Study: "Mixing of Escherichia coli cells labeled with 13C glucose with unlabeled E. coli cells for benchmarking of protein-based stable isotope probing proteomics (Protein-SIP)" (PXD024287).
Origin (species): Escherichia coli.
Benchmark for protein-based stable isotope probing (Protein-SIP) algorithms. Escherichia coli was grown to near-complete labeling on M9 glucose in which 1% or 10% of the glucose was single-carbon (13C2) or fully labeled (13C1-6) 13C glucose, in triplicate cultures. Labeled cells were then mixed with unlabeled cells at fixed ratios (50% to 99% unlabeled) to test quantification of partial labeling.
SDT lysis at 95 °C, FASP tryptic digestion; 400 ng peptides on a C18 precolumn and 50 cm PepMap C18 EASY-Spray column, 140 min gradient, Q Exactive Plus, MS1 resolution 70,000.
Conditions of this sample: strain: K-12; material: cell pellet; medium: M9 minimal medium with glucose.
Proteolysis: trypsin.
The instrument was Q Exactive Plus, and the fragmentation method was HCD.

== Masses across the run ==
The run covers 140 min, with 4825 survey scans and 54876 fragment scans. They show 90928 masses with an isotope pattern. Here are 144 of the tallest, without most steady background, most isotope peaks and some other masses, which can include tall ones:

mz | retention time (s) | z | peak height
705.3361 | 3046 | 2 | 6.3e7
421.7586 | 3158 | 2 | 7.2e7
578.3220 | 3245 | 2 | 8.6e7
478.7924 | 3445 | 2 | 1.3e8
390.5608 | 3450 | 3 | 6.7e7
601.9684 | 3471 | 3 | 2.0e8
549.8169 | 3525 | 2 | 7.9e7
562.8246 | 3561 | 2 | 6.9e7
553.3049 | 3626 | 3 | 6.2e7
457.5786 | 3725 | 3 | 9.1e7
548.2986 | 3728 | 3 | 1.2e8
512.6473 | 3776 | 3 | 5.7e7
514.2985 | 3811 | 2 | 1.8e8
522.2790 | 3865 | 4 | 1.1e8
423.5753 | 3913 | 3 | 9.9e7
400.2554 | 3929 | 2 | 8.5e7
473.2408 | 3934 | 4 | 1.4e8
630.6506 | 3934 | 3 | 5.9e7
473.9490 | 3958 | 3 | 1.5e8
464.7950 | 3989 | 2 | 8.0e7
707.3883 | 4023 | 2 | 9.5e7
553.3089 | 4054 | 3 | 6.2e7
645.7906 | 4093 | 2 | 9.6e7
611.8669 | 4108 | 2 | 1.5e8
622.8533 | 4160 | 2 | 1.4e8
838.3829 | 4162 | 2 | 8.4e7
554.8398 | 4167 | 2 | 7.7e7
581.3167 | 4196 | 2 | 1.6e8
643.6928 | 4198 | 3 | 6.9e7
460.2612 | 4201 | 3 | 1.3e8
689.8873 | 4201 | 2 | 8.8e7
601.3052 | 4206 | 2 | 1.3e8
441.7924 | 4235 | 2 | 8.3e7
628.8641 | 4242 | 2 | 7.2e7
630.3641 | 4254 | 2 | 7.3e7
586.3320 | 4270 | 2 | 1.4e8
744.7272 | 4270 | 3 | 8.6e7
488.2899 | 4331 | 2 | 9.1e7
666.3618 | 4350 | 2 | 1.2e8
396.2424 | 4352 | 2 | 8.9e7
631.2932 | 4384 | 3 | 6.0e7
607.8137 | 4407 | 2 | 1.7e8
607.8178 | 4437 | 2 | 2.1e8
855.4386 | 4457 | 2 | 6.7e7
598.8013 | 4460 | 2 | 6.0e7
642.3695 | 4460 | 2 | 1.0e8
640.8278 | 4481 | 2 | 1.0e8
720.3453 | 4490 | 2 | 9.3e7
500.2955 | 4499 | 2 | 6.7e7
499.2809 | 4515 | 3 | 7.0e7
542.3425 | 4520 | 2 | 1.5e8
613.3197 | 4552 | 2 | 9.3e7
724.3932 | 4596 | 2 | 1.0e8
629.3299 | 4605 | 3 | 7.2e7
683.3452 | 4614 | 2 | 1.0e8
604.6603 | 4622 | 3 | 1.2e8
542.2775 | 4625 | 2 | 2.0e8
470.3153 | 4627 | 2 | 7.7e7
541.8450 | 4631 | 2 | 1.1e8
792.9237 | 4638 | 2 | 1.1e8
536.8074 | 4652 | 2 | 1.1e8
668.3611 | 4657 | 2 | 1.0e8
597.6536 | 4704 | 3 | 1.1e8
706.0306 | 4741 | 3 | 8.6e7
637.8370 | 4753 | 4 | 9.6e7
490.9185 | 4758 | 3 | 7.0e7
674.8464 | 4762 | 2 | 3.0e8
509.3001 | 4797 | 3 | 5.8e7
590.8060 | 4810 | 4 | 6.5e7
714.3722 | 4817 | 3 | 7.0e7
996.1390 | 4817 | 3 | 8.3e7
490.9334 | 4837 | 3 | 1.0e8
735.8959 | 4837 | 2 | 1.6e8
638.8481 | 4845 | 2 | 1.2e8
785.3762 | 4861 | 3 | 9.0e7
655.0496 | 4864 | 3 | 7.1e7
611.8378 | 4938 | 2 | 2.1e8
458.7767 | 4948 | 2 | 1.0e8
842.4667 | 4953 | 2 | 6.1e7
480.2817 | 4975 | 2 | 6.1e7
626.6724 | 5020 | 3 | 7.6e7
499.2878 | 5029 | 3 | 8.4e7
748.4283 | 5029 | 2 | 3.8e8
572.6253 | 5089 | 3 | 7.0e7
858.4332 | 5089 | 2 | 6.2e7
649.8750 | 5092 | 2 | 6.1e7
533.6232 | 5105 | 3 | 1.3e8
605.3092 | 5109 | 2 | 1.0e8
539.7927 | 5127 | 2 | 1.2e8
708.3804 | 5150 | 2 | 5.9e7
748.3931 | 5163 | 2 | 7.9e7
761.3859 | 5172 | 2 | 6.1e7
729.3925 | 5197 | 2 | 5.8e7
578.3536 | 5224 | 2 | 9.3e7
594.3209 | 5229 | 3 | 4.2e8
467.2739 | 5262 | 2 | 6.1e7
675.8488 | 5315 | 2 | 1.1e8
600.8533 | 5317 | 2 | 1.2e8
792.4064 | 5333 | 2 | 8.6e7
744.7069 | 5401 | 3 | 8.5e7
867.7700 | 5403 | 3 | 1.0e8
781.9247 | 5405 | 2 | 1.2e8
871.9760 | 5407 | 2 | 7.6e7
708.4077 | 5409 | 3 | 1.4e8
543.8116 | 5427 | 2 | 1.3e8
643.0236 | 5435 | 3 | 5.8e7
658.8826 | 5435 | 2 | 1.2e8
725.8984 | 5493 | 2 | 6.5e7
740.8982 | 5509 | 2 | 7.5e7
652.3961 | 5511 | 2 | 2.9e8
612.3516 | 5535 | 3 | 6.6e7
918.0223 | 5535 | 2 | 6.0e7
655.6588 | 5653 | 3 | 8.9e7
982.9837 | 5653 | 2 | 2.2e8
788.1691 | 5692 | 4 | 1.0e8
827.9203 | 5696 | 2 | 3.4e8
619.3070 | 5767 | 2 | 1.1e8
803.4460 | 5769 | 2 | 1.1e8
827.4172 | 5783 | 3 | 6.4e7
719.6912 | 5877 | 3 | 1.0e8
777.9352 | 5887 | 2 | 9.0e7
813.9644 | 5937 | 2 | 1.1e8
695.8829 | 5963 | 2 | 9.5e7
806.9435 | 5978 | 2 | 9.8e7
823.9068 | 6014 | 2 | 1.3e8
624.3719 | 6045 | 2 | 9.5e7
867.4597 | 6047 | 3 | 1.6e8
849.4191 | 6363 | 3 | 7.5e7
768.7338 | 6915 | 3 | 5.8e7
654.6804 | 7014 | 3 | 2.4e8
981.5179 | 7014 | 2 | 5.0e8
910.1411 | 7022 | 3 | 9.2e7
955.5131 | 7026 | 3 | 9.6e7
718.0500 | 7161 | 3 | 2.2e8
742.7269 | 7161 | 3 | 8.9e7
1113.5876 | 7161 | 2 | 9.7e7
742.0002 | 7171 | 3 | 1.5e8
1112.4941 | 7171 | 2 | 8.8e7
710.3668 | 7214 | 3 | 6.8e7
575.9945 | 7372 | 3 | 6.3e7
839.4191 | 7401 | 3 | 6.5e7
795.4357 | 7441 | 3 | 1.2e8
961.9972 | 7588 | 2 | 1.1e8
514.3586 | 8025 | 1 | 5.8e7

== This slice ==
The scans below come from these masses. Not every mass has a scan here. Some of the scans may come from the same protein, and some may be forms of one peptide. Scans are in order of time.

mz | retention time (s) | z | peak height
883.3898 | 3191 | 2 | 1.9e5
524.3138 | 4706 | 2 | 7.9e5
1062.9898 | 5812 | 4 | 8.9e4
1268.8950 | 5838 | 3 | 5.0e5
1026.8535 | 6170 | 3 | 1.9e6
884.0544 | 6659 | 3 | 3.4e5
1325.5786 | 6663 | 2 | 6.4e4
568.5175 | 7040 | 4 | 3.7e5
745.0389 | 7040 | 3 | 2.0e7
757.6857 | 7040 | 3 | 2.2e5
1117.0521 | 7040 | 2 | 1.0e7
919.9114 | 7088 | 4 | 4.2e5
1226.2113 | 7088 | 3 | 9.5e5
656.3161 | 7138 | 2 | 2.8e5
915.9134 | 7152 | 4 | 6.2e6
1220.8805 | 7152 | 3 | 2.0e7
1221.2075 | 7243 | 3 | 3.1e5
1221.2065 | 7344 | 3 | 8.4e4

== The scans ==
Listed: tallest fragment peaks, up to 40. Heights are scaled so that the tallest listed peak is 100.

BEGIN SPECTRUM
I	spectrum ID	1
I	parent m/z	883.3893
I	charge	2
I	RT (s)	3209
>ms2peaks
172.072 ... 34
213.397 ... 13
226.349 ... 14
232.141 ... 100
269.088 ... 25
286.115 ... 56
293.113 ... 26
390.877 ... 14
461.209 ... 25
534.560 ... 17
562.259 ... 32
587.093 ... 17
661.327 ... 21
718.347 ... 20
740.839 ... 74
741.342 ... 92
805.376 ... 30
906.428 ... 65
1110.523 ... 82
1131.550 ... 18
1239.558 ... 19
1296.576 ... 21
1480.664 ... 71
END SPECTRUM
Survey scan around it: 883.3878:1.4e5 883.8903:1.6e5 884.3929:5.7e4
Peak annotations: y2+ +GR at 232.141 | y4+ +NN[Deamidated] at 461.209 | y5+ +T at 562.259 | y6+ +V at 661.327 | y7+ +G at 718.347 | y8+ +S at 805.376 | y9+ +T at 906.428 | y11+ +GF at 1110.523 | y12+ +E at 1239.558 | y13+ +G at 1296.576 | y15+ +PS at 1480.664 | y15++ at 740.839 | b2+ +NG at 172.072 | b3+ +N at 286.115 | b3-NH3+ at 269.088 | y15++ isotope at 741.342
Interpretation: NGNPSGEGFTSGVTNN[Deamidated]GR
Match probability: 98%

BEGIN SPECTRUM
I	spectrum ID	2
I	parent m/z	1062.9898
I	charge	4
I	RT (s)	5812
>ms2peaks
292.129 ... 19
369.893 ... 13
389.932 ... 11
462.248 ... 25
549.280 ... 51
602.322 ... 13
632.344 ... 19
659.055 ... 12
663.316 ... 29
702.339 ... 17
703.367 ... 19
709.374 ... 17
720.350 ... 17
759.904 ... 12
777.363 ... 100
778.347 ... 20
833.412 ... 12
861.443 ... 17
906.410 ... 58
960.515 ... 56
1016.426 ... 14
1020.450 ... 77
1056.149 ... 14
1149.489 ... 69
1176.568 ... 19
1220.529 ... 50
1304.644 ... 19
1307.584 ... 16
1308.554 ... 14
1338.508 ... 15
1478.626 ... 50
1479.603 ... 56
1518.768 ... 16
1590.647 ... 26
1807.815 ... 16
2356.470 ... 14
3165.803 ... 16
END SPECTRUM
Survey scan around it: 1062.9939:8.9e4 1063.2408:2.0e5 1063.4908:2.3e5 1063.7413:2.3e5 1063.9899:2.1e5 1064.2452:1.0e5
Peak annotations: y3+ +WTR at 462.248 | y4+ +S at 549.280 | y5+ +N at 663.316 | y6+ +N at 777.363 | y7+ +E at 906.410 | y8+ +N at 1020.450 | y9+ +E at 1149.489 | y10+ +A at 1220.529 | y11+ +S at 1307.584 | y13+ +GN at 1478.626 | b6+ at 632.344 | b8+ +TQ at 861.443 | b9+ +V at 960.515 | b11+ +TD at 1176.568 | b12+ +Q at 1304.644 | b13++ +L at 709.374 | b14+ +T at 1518.768 | b14++ at 759.904 | int(YQ) at 292.129
Interpretation: LGFKGETQVTDQLTGYGQWEYQIQGNSAENENNSWTR
Match probability: 90%

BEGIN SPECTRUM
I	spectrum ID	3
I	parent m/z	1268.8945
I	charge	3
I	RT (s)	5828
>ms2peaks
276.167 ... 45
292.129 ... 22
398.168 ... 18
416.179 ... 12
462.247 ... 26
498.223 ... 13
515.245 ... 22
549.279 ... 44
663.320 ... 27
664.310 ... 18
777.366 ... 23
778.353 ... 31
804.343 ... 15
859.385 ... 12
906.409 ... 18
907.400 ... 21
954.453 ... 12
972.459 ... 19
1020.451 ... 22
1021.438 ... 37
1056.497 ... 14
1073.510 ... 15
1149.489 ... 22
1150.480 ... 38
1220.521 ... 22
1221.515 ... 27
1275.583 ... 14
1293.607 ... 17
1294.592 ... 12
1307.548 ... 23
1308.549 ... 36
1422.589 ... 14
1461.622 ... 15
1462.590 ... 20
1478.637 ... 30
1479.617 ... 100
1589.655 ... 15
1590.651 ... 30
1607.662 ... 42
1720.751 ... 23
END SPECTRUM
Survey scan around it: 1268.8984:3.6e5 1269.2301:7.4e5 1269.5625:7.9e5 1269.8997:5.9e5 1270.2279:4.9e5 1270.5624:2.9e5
Compared with scan 2, the neutral mass is about 444.27 Da lighter. The peaks in common include scan 2's y3+, y4+, y5+, y6+ and y7+.
Peak annotations: y2+ +TR at 276.167 | y3+ +W at 462.247 | y4+ +S at 549.279 | y5+ +N at 663.320 | y6+ +N at 777.366 | y7+ +E at 906.409 | y8+ +N[Deamidated] at 1021.438 | y9+ +E at 1150.480 | y10+ +A at 1221.515 | y11+ +S at 1308.549 | y12+ +N at 1422.589 | y13+ +G at 1479.617 | y14+ +Q at 1607.662 | y14++ at 804.343 | y15+ +I at 1720.751 | b4+ at 416.179 | b5+ +V at 515.245 | b8+ +TDQ at 859.385 | b9+ +L at 972.459 | b10+ +T at 1073.510 | b12+ +GY at 1293.607 | y13-NH3+ at 1462.590 | y14-H2O+ at 1589.655 | y14-NH3+ at 1590.651 | b4-H2O+ at 398.168 | b5-NH3+ at 498.223 | b9-H2O+ at 954.453 | b10-NH3+ at 1056.497 | b12-H2O+ at 1275.583 | int(YQ) at 292.129
Interpretation: GETQVTDQLTGYGQWEYQIQGNSAEN[Deamidated]ENNSWTR
Match probability: 75%
Could also be: GETQVTDQLTGYGQWEYQIQGNSAENEN[Deamidated]NSWTR (prob. 10%); GETQVTDQLTGYGQWEYQIQGNSAENENN[Deamidated]SWTR (prob. 10%)
The fragments leave the site open.

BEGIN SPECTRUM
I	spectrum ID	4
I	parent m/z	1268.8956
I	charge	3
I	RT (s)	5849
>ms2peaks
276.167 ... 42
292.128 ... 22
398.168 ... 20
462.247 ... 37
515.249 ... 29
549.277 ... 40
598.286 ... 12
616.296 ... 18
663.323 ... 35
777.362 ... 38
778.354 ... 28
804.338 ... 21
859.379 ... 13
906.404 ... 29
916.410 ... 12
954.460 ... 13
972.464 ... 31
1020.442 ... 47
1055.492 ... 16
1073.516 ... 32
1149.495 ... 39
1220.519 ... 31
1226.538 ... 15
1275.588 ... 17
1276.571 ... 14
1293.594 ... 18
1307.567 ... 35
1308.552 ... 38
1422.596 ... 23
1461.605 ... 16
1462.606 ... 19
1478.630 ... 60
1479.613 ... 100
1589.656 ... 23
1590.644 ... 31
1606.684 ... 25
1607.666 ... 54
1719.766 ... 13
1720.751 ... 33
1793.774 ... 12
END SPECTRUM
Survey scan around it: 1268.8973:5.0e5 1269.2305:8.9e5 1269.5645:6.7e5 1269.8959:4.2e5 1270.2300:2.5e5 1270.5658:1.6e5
Relative to scan 2, this peptide measures about 444.27 Da lighter. Recurring here: scan 2's y4+, y5+, y6+, y7+, y8+, y9+, y10+ and y11+.
Peak annotations: y2+ +TR at 276.167 | y3+ +W at 462.247 | y4+ +S at 549.277 | y5+ +N at 663.323 | y6+ +N at 777.362 | y7+ +E at 906.404 | y8+ +N at 1020.442 | y9+ +E at 1149.495 | y10+ +A at 1220.519 | y11+ +S at 1307.567 | y12+ +N[Deamidated] at 1422.596 | y13+ +G at 1479.613 | y14+ +Q at 1607.666 | y14++ at 804.338 | y15+ +I at 1720.751 | b5+ at 515.249 | b6+ +T at 616.296 | b8+ +DQ at 859.379 | b9+ +L at 972.464 | b10+ +T at 1073.516 | b12+ +GY at 1293.594 | b16+ at 1793.774 | y13-H2O+ at 1461.605 | y13-NH3+ at 1462.606 | y14-H2O+ at 1589.656 | y14-NH3+ at 1590.644 | y16-NH3++ at 916.410 | b4-H2O+ at 398.168 | b6-H2O+ at 598.286 | b9-H2O+ at 954.460 | b10-H2O+ at 1055.492 | b12-H2O+ at 1275.588 | b12-NH3+ at 1276.571 | int(YQ) at 292.128
Interpretation: GETQVTDQLTGYGQWEYQIQGN[Deamidated]SAENENNSWTR
Match probability: 95%

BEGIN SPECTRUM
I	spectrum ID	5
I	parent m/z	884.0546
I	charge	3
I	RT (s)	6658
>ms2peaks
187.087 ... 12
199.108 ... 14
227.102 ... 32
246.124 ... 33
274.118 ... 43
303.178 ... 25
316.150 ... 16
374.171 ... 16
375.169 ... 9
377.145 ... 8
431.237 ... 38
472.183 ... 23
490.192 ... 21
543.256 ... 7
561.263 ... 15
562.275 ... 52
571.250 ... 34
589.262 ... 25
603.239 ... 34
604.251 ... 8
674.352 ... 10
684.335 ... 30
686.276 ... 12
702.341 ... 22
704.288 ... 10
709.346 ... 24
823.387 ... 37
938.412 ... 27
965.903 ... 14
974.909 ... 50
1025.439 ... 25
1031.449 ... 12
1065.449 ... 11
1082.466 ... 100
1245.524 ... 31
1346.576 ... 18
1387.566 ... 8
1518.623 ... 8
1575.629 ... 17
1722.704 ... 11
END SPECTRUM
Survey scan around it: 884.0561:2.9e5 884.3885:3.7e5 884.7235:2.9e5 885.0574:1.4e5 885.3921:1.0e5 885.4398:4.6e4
Peak annotations: y2+ +QR at 303.178 | y3+ +Q at 431.237 | y4+ +M at 562.275 | y5+ +F at 709.346 | y6+ +N at 823.387 | y7+ +D at 938.412 | y8+ +S at 1025.439 | y9+ +G at 1082.466 | y10+ +Y at 1245.524 | y11+ +T at 1346.576 | y13+ +GD at 1518.623 | y14+ +G at 1575.629 | y15+ +F at 1722.704 | y17++ +PE at 974.909 | y18++ +L at 1031.449 | b2+ +SW at 274.118 | b3+ +T at 375.169 | b4+ +D at 490.192 | b5+ +V at 589.262 | b6+ +L at 702.341 | y9-NH3+ at 1065.449 | y17-H2O++ at 965.903 | b4-H2O+ at 472.183 | b5-H2O+ at 571.250 | b6-H2O+ at 684.335 | a2+ at 246.124 | a5+ at 561.263 | a6+ at 674.352 | int(PE-CO) at 199.108 | int(PE) at 227.102 | int(TDV) at 316.150 | int(PEF) at 374.171 | int(DNF) at 377.145 | int(PEFGGD) at 603.239
Interpretation: SWTDVLPEFGGDTYGSDNFMQQR
Match probability: 99%

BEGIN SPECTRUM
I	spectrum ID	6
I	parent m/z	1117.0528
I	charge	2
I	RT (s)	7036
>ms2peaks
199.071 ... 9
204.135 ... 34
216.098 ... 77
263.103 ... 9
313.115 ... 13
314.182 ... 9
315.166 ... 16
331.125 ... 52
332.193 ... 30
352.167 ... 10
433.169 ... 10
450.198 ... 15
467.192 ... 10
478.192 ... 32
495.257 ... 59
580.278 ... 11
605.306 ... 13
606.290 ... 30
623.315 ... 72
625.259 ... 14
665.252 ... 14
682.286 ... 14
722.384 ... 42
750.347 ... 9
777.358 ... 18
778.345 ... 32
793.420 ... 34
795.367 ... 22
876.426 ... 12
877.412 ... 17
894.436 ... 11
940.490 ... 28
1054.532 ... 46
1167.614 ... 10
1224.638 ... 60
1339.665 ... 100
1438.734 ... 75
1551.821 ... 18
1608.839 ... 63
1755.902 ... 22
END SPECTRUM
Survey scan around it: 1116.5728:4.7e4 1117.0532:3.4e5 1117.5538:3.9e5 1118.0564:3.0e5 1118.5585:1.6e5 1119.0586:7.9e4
Peak annotations: y2+ +GK at 204.135 | y3+ +Q at 332.193 | y4+ +Y at 495.257 | y5+ +Q at 623.315 | y6+ +V at 722.384 | y7+ +A at 793.420 | y8+ +F at 940.490 | y9+ +N at 1054.532 | y10+ +L at 1167.614 | y11+ +G at 1224.638 | y12+ +D at 1339.665 | y13+ +V at 1438.734 | y14+ +L at 1551.821 | y15+ +G at 1608.839 | y16+ +F at 1755.902 | b2+ +NT at 216.098 | b3+ +D at 331.125 | b4+ +F at 478.192 | b5+ +F at 625.259 | b6+ +G at 682.286 | b7+ +L at 795.367 | b8+ +V at 894.436 | y3-H2O+ at 314.182 | y3-NH3+ at 315.166 | y5-NH3+ at 606.290 | b2-NH3+ at 199.071 | b3-H2O+ at 313.115 | b6-NH3+ at 665.252 | b7-H2O+ at 777.358 | b7-NH3+ at 778.345 | b8-H2O+ at 876.426 | b8-NH3+ at 877.412 | a4+ at 450.198 | int(DF) at 263.103 | int(FFG) at 352.167 | int(DFFG) at 467.192
Interpretation: NTDFFGLVDGLNFAVQYQGK
Match probability: 99%

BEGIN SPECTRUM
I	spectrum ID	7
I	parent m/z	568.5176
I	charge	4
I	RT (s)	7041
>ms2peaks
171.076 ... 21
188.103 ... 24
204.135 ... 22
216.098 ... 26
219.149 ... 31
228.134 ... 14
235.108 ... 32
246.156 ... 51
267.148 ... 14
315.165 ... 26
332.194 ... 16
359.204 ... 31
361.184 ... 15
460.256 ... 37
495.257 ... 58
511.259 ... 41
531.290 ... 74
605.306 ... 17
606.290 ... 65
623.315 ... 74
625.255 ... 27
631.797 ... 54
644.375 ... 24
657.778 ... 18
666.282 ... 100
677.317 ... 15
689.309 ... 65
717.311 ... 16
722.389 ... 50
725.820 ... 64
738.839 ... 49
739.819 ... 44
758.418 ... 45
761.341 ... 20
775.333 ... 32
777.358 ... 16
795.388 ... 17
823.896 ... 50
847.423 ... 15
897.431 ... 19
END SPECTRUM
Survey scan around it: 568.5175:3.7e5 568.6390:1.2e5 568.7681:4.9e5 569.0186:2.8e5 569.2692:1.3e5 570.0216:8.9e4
Against scan 6, this peptide measures about 37.95 Da heavier. The peaks in common include that scan's b2+, b5+, y2+, y3+, y4+, y5+ and y6+.
Peak annotations: y2+ +GK at 204.135 | y3+ +Q at 332.194 | y4+ +Y at 495.257 | y5+ +Q at 623.315 | y6+ +V at 722.389 | y12++ at 689.309 | y13++ +V at 738.839 | y14++ +L at 795.388 | y15++ +G at 823.896 | y16++ +F at 897.431 | b2+ +NT at 216.098 | b5+ +DFF at 625.255 | y3-NH3+ at 315.165 | y5-NH3+ at 606.290 | b7-H2O+ at 777.358 | a2+ at 188.103 | int(LN) at 228.134
Interpretation: NTDFFGLVDGLNFAVQYQGK with a potassium ion in place of a proton (+37.956 Da); the site is not settled
Match probability: 90%

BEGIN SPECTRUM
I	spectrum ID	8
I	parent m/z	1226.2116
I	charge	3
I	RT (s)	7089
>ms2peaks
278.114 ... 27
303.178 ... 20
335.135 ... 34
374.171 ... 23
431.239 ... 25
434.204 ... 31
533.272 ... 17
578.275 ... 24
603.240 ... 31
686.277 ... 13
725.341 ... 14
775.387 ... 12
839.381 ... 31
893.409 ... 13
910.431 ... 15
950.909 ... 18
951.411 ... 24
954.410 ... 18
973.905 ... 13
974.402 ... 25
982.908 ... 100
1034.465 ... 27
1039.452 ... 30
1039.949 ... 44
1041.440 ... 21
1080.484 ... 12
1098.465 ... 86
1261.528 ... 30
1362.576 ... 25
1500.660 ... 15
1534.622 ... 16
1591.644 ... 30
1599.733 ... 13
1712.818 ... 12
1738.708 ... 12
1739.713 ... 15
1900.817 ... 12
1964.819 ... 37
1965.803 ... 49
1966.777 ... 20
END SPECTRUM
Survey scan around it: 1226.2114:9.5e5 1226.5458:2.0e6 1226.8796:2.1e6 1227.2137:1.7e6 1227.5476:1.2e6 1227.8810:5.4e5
Peak annotations: y2+ +QR at 303.178 | y3+ +Q at 431.239 | y4+ +M[Oxidation] at 578.275 | y5+ +F at 725.341 | y6+ +N at 839.381 | y7+ +D at 954.410 | y8+ +S at 1041.440 | y9+ +G at 1098.465 | y10+ +Y at 1261.528 | y11+ +T at 1362.576 | y13+ +GD at 1534.622 | y14+ +G at 1591.644 | y15+ +F at 1738.708 | y17+ +PE at 1964.819 | y17++ at 982.908 | y18++ +L at 1039.452 | b2+ +NY at 278.114 | b3+ +G at 335.135 | b4+ +V at 434.204 | b5+ +V at 533.272 | b8+ +YDV at 910.431 | b13+ at 1500.660 | b14+ +V at 1599.733 | b15+ +L at 1712.818 | y6-CH4SO+ at 775.387 | y9-CH4SO+ at 1034.465 | y17-CH4SO+ at 1900.817 | y17-CH4SO++ at 950.909 | y17-H2O++ at 973.905 | y17-NH3++ at 974.402 | b8-NH3+ at 893.409 | int(PEF) at 374.171 | int(PEFGGD) at 603.240 | y17-CH4SO++ isotope at 951.411 | y18++ isotope at 1039.949 | y15+ isotope at 1739.713
Interpretation: NYGVVYDVTSWTDVLPEFGGDTYGSDNFM[Oxidation]QQR
Match probability: 99%

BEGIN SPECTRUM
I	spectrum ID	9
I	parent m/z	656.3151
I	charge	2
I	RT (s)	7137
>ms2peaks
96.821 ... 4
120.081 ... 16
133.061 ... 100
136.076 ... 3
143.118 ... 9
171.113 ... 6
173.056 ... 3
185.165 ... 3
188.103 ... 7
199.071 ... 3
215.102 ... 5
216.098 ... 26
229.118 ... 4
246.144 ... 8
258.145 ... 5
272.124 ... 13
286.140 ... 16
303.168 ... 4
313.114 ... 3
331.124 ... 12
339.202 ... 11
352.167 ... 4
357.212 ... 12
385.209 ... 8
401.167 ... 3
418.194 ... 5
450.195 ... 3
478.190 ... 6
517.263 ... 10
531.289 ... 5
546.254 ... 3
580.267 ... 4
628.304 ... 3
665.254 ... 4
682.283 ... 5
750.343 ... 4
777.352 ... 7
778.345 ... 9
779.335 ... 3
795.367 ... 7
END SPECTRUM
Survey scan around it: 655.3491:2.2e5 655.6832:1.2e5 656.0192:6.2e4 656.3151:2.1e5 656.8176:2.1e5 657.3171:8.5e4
Compared with scan 6, the neutral mass is about 921.48 Da lighter. Recurring here: scan 6's b2+, b3+, b4+, b6+ and b7+. Shifted by that mass: scan 6's y9+ to 133.061 (y1+ here), y10+ to 246.144 (y2+ here), y11+ to 303.168 (y3+ here), y12+ to 418.194 (y4+ here), y13+ to 517.263 (y5+ here).
Peak annotations: y1+ +N at 133.061 | y2+ +L at 246.144 | y3+ +G at 303.168 | y4+ +D at 418.194 | y5+ +V at 517.263 | b2+ +NT at 216.098 | b3+ +D at 331.124 | b4+ +F at 478.190 | b6+ +FG at 682.283 | b7+ +L at 795.367 | y2-NH3+ at 229.118 | y3-NH3+ at 286.140 | y4-NH3+ at 401.167 | b2-NH3+ at 199.071 | b3-H2O+ at 313.114 | b6-NH3+ at 665.254 | b7-H2O+ at 777.352 | b7-NH3+ at 778.345 | a2+ at 188.103 | a4+ at 450.195 | int(GL-CO) at 143.118 | int(GL) at 171.113 | int(DG) at 173.056 | int(VD) at 215.102 | int(VDG) at 272.124 | int(FFG) at 352.167 | int(GLVD) at 385.209 | imm F at 120.081
Interpretation: NTDFFGLVDGLN
Match probability: 99%

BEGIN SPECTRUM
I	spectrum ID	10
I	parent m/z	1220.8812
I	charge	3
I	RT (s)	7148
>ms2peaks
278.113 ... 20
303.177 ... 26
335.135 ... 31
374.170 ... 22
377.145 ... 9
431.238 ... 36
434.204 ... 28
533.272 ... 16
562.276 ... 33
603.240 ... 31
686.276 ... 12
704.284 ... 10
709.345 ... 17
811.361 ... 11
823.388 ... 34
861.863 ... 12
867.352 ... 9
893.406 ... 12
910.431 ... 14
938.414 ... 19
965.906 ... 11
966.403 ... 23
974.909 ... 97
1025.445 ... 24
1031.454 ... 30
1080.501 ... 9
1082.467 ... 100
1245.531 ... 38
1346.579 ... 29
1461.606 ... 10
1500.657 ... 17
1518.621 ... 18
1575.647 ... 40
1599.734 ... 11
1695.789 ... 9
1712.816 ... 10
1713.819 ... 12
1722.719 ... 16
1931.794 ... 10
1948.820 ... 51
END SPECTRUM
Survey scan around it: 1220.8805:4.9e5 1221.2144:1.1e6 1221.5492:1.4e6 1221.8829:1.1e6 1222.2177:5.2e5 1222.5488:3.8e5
Relative to scan 8, this peptide measures about 15.99 Da lighter. Recurring here: scan 8's b4+, b5+, b8+, b13+, b14+, b15+, y2+ and y3+. Shifted by that mass: scan 8's y4+ to 562.276, y5+ to 709.345, y6+ to 823.388, y7+ to 938.414, y8+ to 1025.445.
Peak annotations: y2+ +QR at 303.177 | y3+ +Q at 431.238 | y4+ +M at 562.276 | y5+ +F at 709.345 | y6+ +N at 823.388 | y7+ +D at 938.414 | y8+ +S at 1025.445 | y9+ +G at 1082.467 | y10+ +Y at 1245.531 | y11+ +T at 1346.579 | y12+ +D at 1461.606 | y13+ +G at 1518.621 | y14+ +G at 1575.647 | y15+ +F at 1722.719 | y15++ at 861.863 | y17+ +PE at 1948.820 | y17++ at 974.909 | y18++ +L at 1031.454 | b2+ +NY at 278.113 | b3+ +G at 335.135 | b4+ +V at 434.204 | b5+ +V at 533.272 | b7+ +YD at 811.361 | b8+ +V at 910.431 | b13+ at 1500.657 | b14+ +V at 1599.734 | b15+ +L at 1712.816 | y17-NH3+ at 1931.794 | y17-H2O++ at 965.906 | y17-NH3++ at 966.403 | b8-NH3+ at 893.406 | b10-H2O+ at 1080.501 | b15-NH3+ at 1695.789 | int(PEF) at 374.170 | int(DNF) at 377.145 | int(PEFGGD) at 603.240 | b15+ isotope at 1713.819
Interpretation: NYGVVYDVTSWTDVLPEFGGDTYGSDNFMQQR
Match probability: 99%

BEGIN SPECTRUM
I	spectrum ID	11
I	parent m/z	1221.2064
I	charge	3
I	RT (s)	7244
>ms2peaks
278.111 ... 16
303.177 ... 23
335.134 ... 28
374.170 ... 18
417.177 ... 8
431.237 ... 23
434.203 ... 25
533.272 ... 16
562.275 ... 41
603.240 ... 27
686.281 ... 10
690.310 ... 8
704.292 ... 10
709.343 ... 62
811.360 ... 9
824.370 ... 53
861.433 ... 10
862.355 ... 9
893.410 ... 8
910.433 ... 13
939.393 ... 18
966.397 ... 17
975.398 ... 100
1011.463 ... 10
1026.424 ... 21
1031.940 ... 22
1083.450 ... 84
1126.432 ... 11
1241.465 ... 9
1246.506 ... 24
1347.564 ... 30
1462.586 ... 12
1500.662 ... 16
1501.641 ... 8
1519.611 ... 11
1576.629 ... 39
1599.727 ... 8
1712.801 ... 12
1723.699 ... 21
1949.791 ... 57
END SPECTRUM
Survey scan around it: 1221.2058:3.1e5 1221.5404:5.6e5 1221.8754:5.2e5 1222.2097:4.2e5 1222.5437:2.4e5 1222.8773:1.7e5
Compared with scan 10, this peptide measures about 0.98 Da heavier. The peaks in common include that scan's b8+, b13+, b14+, b15+, y2+, y3+, y4+ and y5+. Moved by the same mass: scan 10's y6+ to 824.370, y7+ to 939.393, y8+ to 1026.424, y9+ to 1083.450, y10+ to 1246.506.
Peak annotations: y2+ +QR at 303.177 | y3+ +Q at 431.237 | y4+ +M at 562.275 | y5+ +F at 709.343 | y6+ +N[Deamidated] at 824.370 | y7+ +D at 939.393 | y8+ +S at 1026.424 | y9+ +G at 1083.450 | y10+ +Y at 1246.506 | y11+ +T at 1347.564 | y12+ +D at 1462.586 | y13+ +G at 1519.611 | y14+ +G at 1576.629 | y15+ +F at 1723.699 | y15++ at 862.355 | y17+ +PE at 1949.791 | y17++ at 975.398 | y18++ +L at 1031.940 | b2+ +NY at 278.111 | b3+ +G at 335.134 | b4+ +V at 434.203 | b5+ +V at 533.272 | b7+ +YD at 811.360 | b8+ +V at 910.433 | b13+ at 1500.662 | b14+ +V at 1599.727 | b15+ +L at 1712.801 | y17-H2O++ at 966.397 | b4-NH3+ at 417.177 | b8-NH3+ at 893.410 | int(PEF) at 374.170 | int(PEFGGD) at 603.240
Interpretation: NYGVVYDVTSWTDVLPEFGGDTYGSDN[Deamidated]FMQQR
Match probability: 99%

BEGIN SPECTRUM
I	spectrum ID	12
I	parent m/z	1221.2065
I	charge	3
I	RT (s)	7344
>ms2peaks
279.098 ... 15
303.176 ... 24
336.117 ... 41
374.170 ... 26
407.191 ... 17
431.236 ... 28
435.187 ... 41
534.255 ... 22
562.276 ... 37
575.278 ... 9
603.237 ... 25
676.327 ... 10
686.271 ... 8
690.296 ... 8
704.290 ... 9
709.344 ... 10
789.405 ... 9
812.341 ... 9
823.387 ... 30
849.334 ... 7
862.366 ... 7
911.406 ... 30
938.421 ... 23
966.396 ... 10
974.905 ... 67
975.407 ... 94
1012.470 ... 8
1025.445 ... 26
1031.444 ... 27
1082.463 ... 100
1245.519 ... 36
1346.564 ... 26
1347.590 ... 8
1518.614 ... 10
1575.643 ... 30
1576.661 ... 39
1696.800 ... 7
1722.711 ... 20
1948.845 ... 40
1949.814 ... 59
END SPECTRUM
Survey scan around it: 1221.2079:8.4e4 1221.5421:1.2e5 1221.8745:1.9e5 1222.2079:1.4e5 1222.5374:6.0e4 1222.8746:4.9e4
Same precursor as scan 11, but 2 min later. A modification may sit on another residue here, which would move the fragments between the two sites. The peaks in common include scan 11's y2+, y3+, y4+ and y5+.
Peak annotations: y2+ +QR at 303.176 | y3+ +Q at 431.236 | y4+ +M at 562.276 | y5+ +F at 709.344 | y6+ +N at 823.387 | y7+ +D at 938.421 | y8+ +S at 1025.445 | y9+ +G at 1082.463 | y10+ +Y at 1245.519 | y11+ +T at 1346.564 | y13+ +GD at 1518.614 | y14+ +G at 1575.643 | y15+ +F at 1722.711 | y17++ +PE at 974.905 | y18++ +L at 1031.444 | b2+ +N[Deamidated]Y at 279.098 | b3+ +G at 336.117 | b4+ +V at 435.187 | b5+ +V at 534.255 | b7+ +YD at 812.341 | b8+ +V at 911.406 | b9+ +T at 1012.470 | y17-NH3++ at 966.396 | a4+ at 407.191 | int(PEF) at 374.170 | int(PEFGGD) at 603.237 | y17++ isotope at 975.407
Interpretation: N[Deamidated]YGVVYDVTSWTDVLPEFGGDTYGSDNFMQQR
Match probability: 98%

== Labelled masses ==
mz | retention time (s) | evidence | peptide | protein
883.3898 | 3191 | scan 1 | NGNPSGEGFTSGVTNN[Deamidated]GR | ompC
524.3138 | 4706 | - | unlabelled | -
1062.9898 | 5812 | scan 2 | LGFKGETQVTDQLTGYGQWEYQIQGNSAENENNSWTR | ompC
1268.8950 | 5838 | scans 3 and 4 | GETQVTDQLTGYGQWEYQIQGN[Deamidated]SAENENNSWTR | ompC
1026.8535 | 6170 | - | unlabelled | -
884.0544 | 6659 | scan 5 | SWTDVLPEFGGDTYGSDNFMQQR | ompC
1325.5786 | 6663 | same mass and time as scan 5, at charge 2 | SWTDVLPEFGGDTYGSDNFMQQR | ompC
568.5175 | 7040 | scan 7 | NTDFFGLVDGLNFAVQYQGK, carrying a potassium ion in place of a proton (+37.956 Da) at an undetermined site | ompC
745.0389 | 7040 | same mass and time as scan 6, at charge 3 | NTDFFGLVDGLNFAVQYQGK | ompC
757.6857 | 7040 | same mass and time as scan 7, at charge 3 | NTDFFGLVDGLNFAVQYQGK plus a potassium ion in place of a proton (+37.956 Da), site not determined | ompC
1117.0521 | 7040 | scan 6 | NTDFFGLVDGLNFAVQYQGK | ompC
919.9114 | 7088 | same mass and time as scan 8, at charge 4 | NYGVVYDVTSWTDVLPEFGGDTYGSDNFM[Oxidation]QQR | ompC
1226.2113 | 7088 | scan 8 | NYGVVYDVTSWTDVLPEFGGDTYGSDNFM[Oxidation]QQR | ompC
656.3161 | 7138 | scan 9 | NTDFFGLVDGLN | ompC
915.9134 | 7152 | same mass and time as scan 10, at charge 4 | NYGVVYDVTSWTDVLPEFGGDTYGSDNFMQQR | ompC
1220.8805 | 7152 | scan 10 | NYGVVYDVTSWTDVLPEFGGDTYGSDNFMQQR | ompC
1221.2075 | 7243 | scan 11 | NYGVVYDVTSWTDVLPEFGGDTYGSDN[Deamidated]FMQQR | ompC
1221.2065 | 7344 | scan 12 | N[Deamidated]YGVVYDVTSWTDVLPEFGGDTYGSDNFMQQR | ompC

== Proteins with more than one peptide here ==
- Scans 1, 2, 3, 4, 5, 6, 7, 8, 9, 10, 11 and 12: 7 peptides of Outer membrane porin C (ompC, P06996). These scans cover residues 59-95, 114-145 and 154-191 of its 367 residues.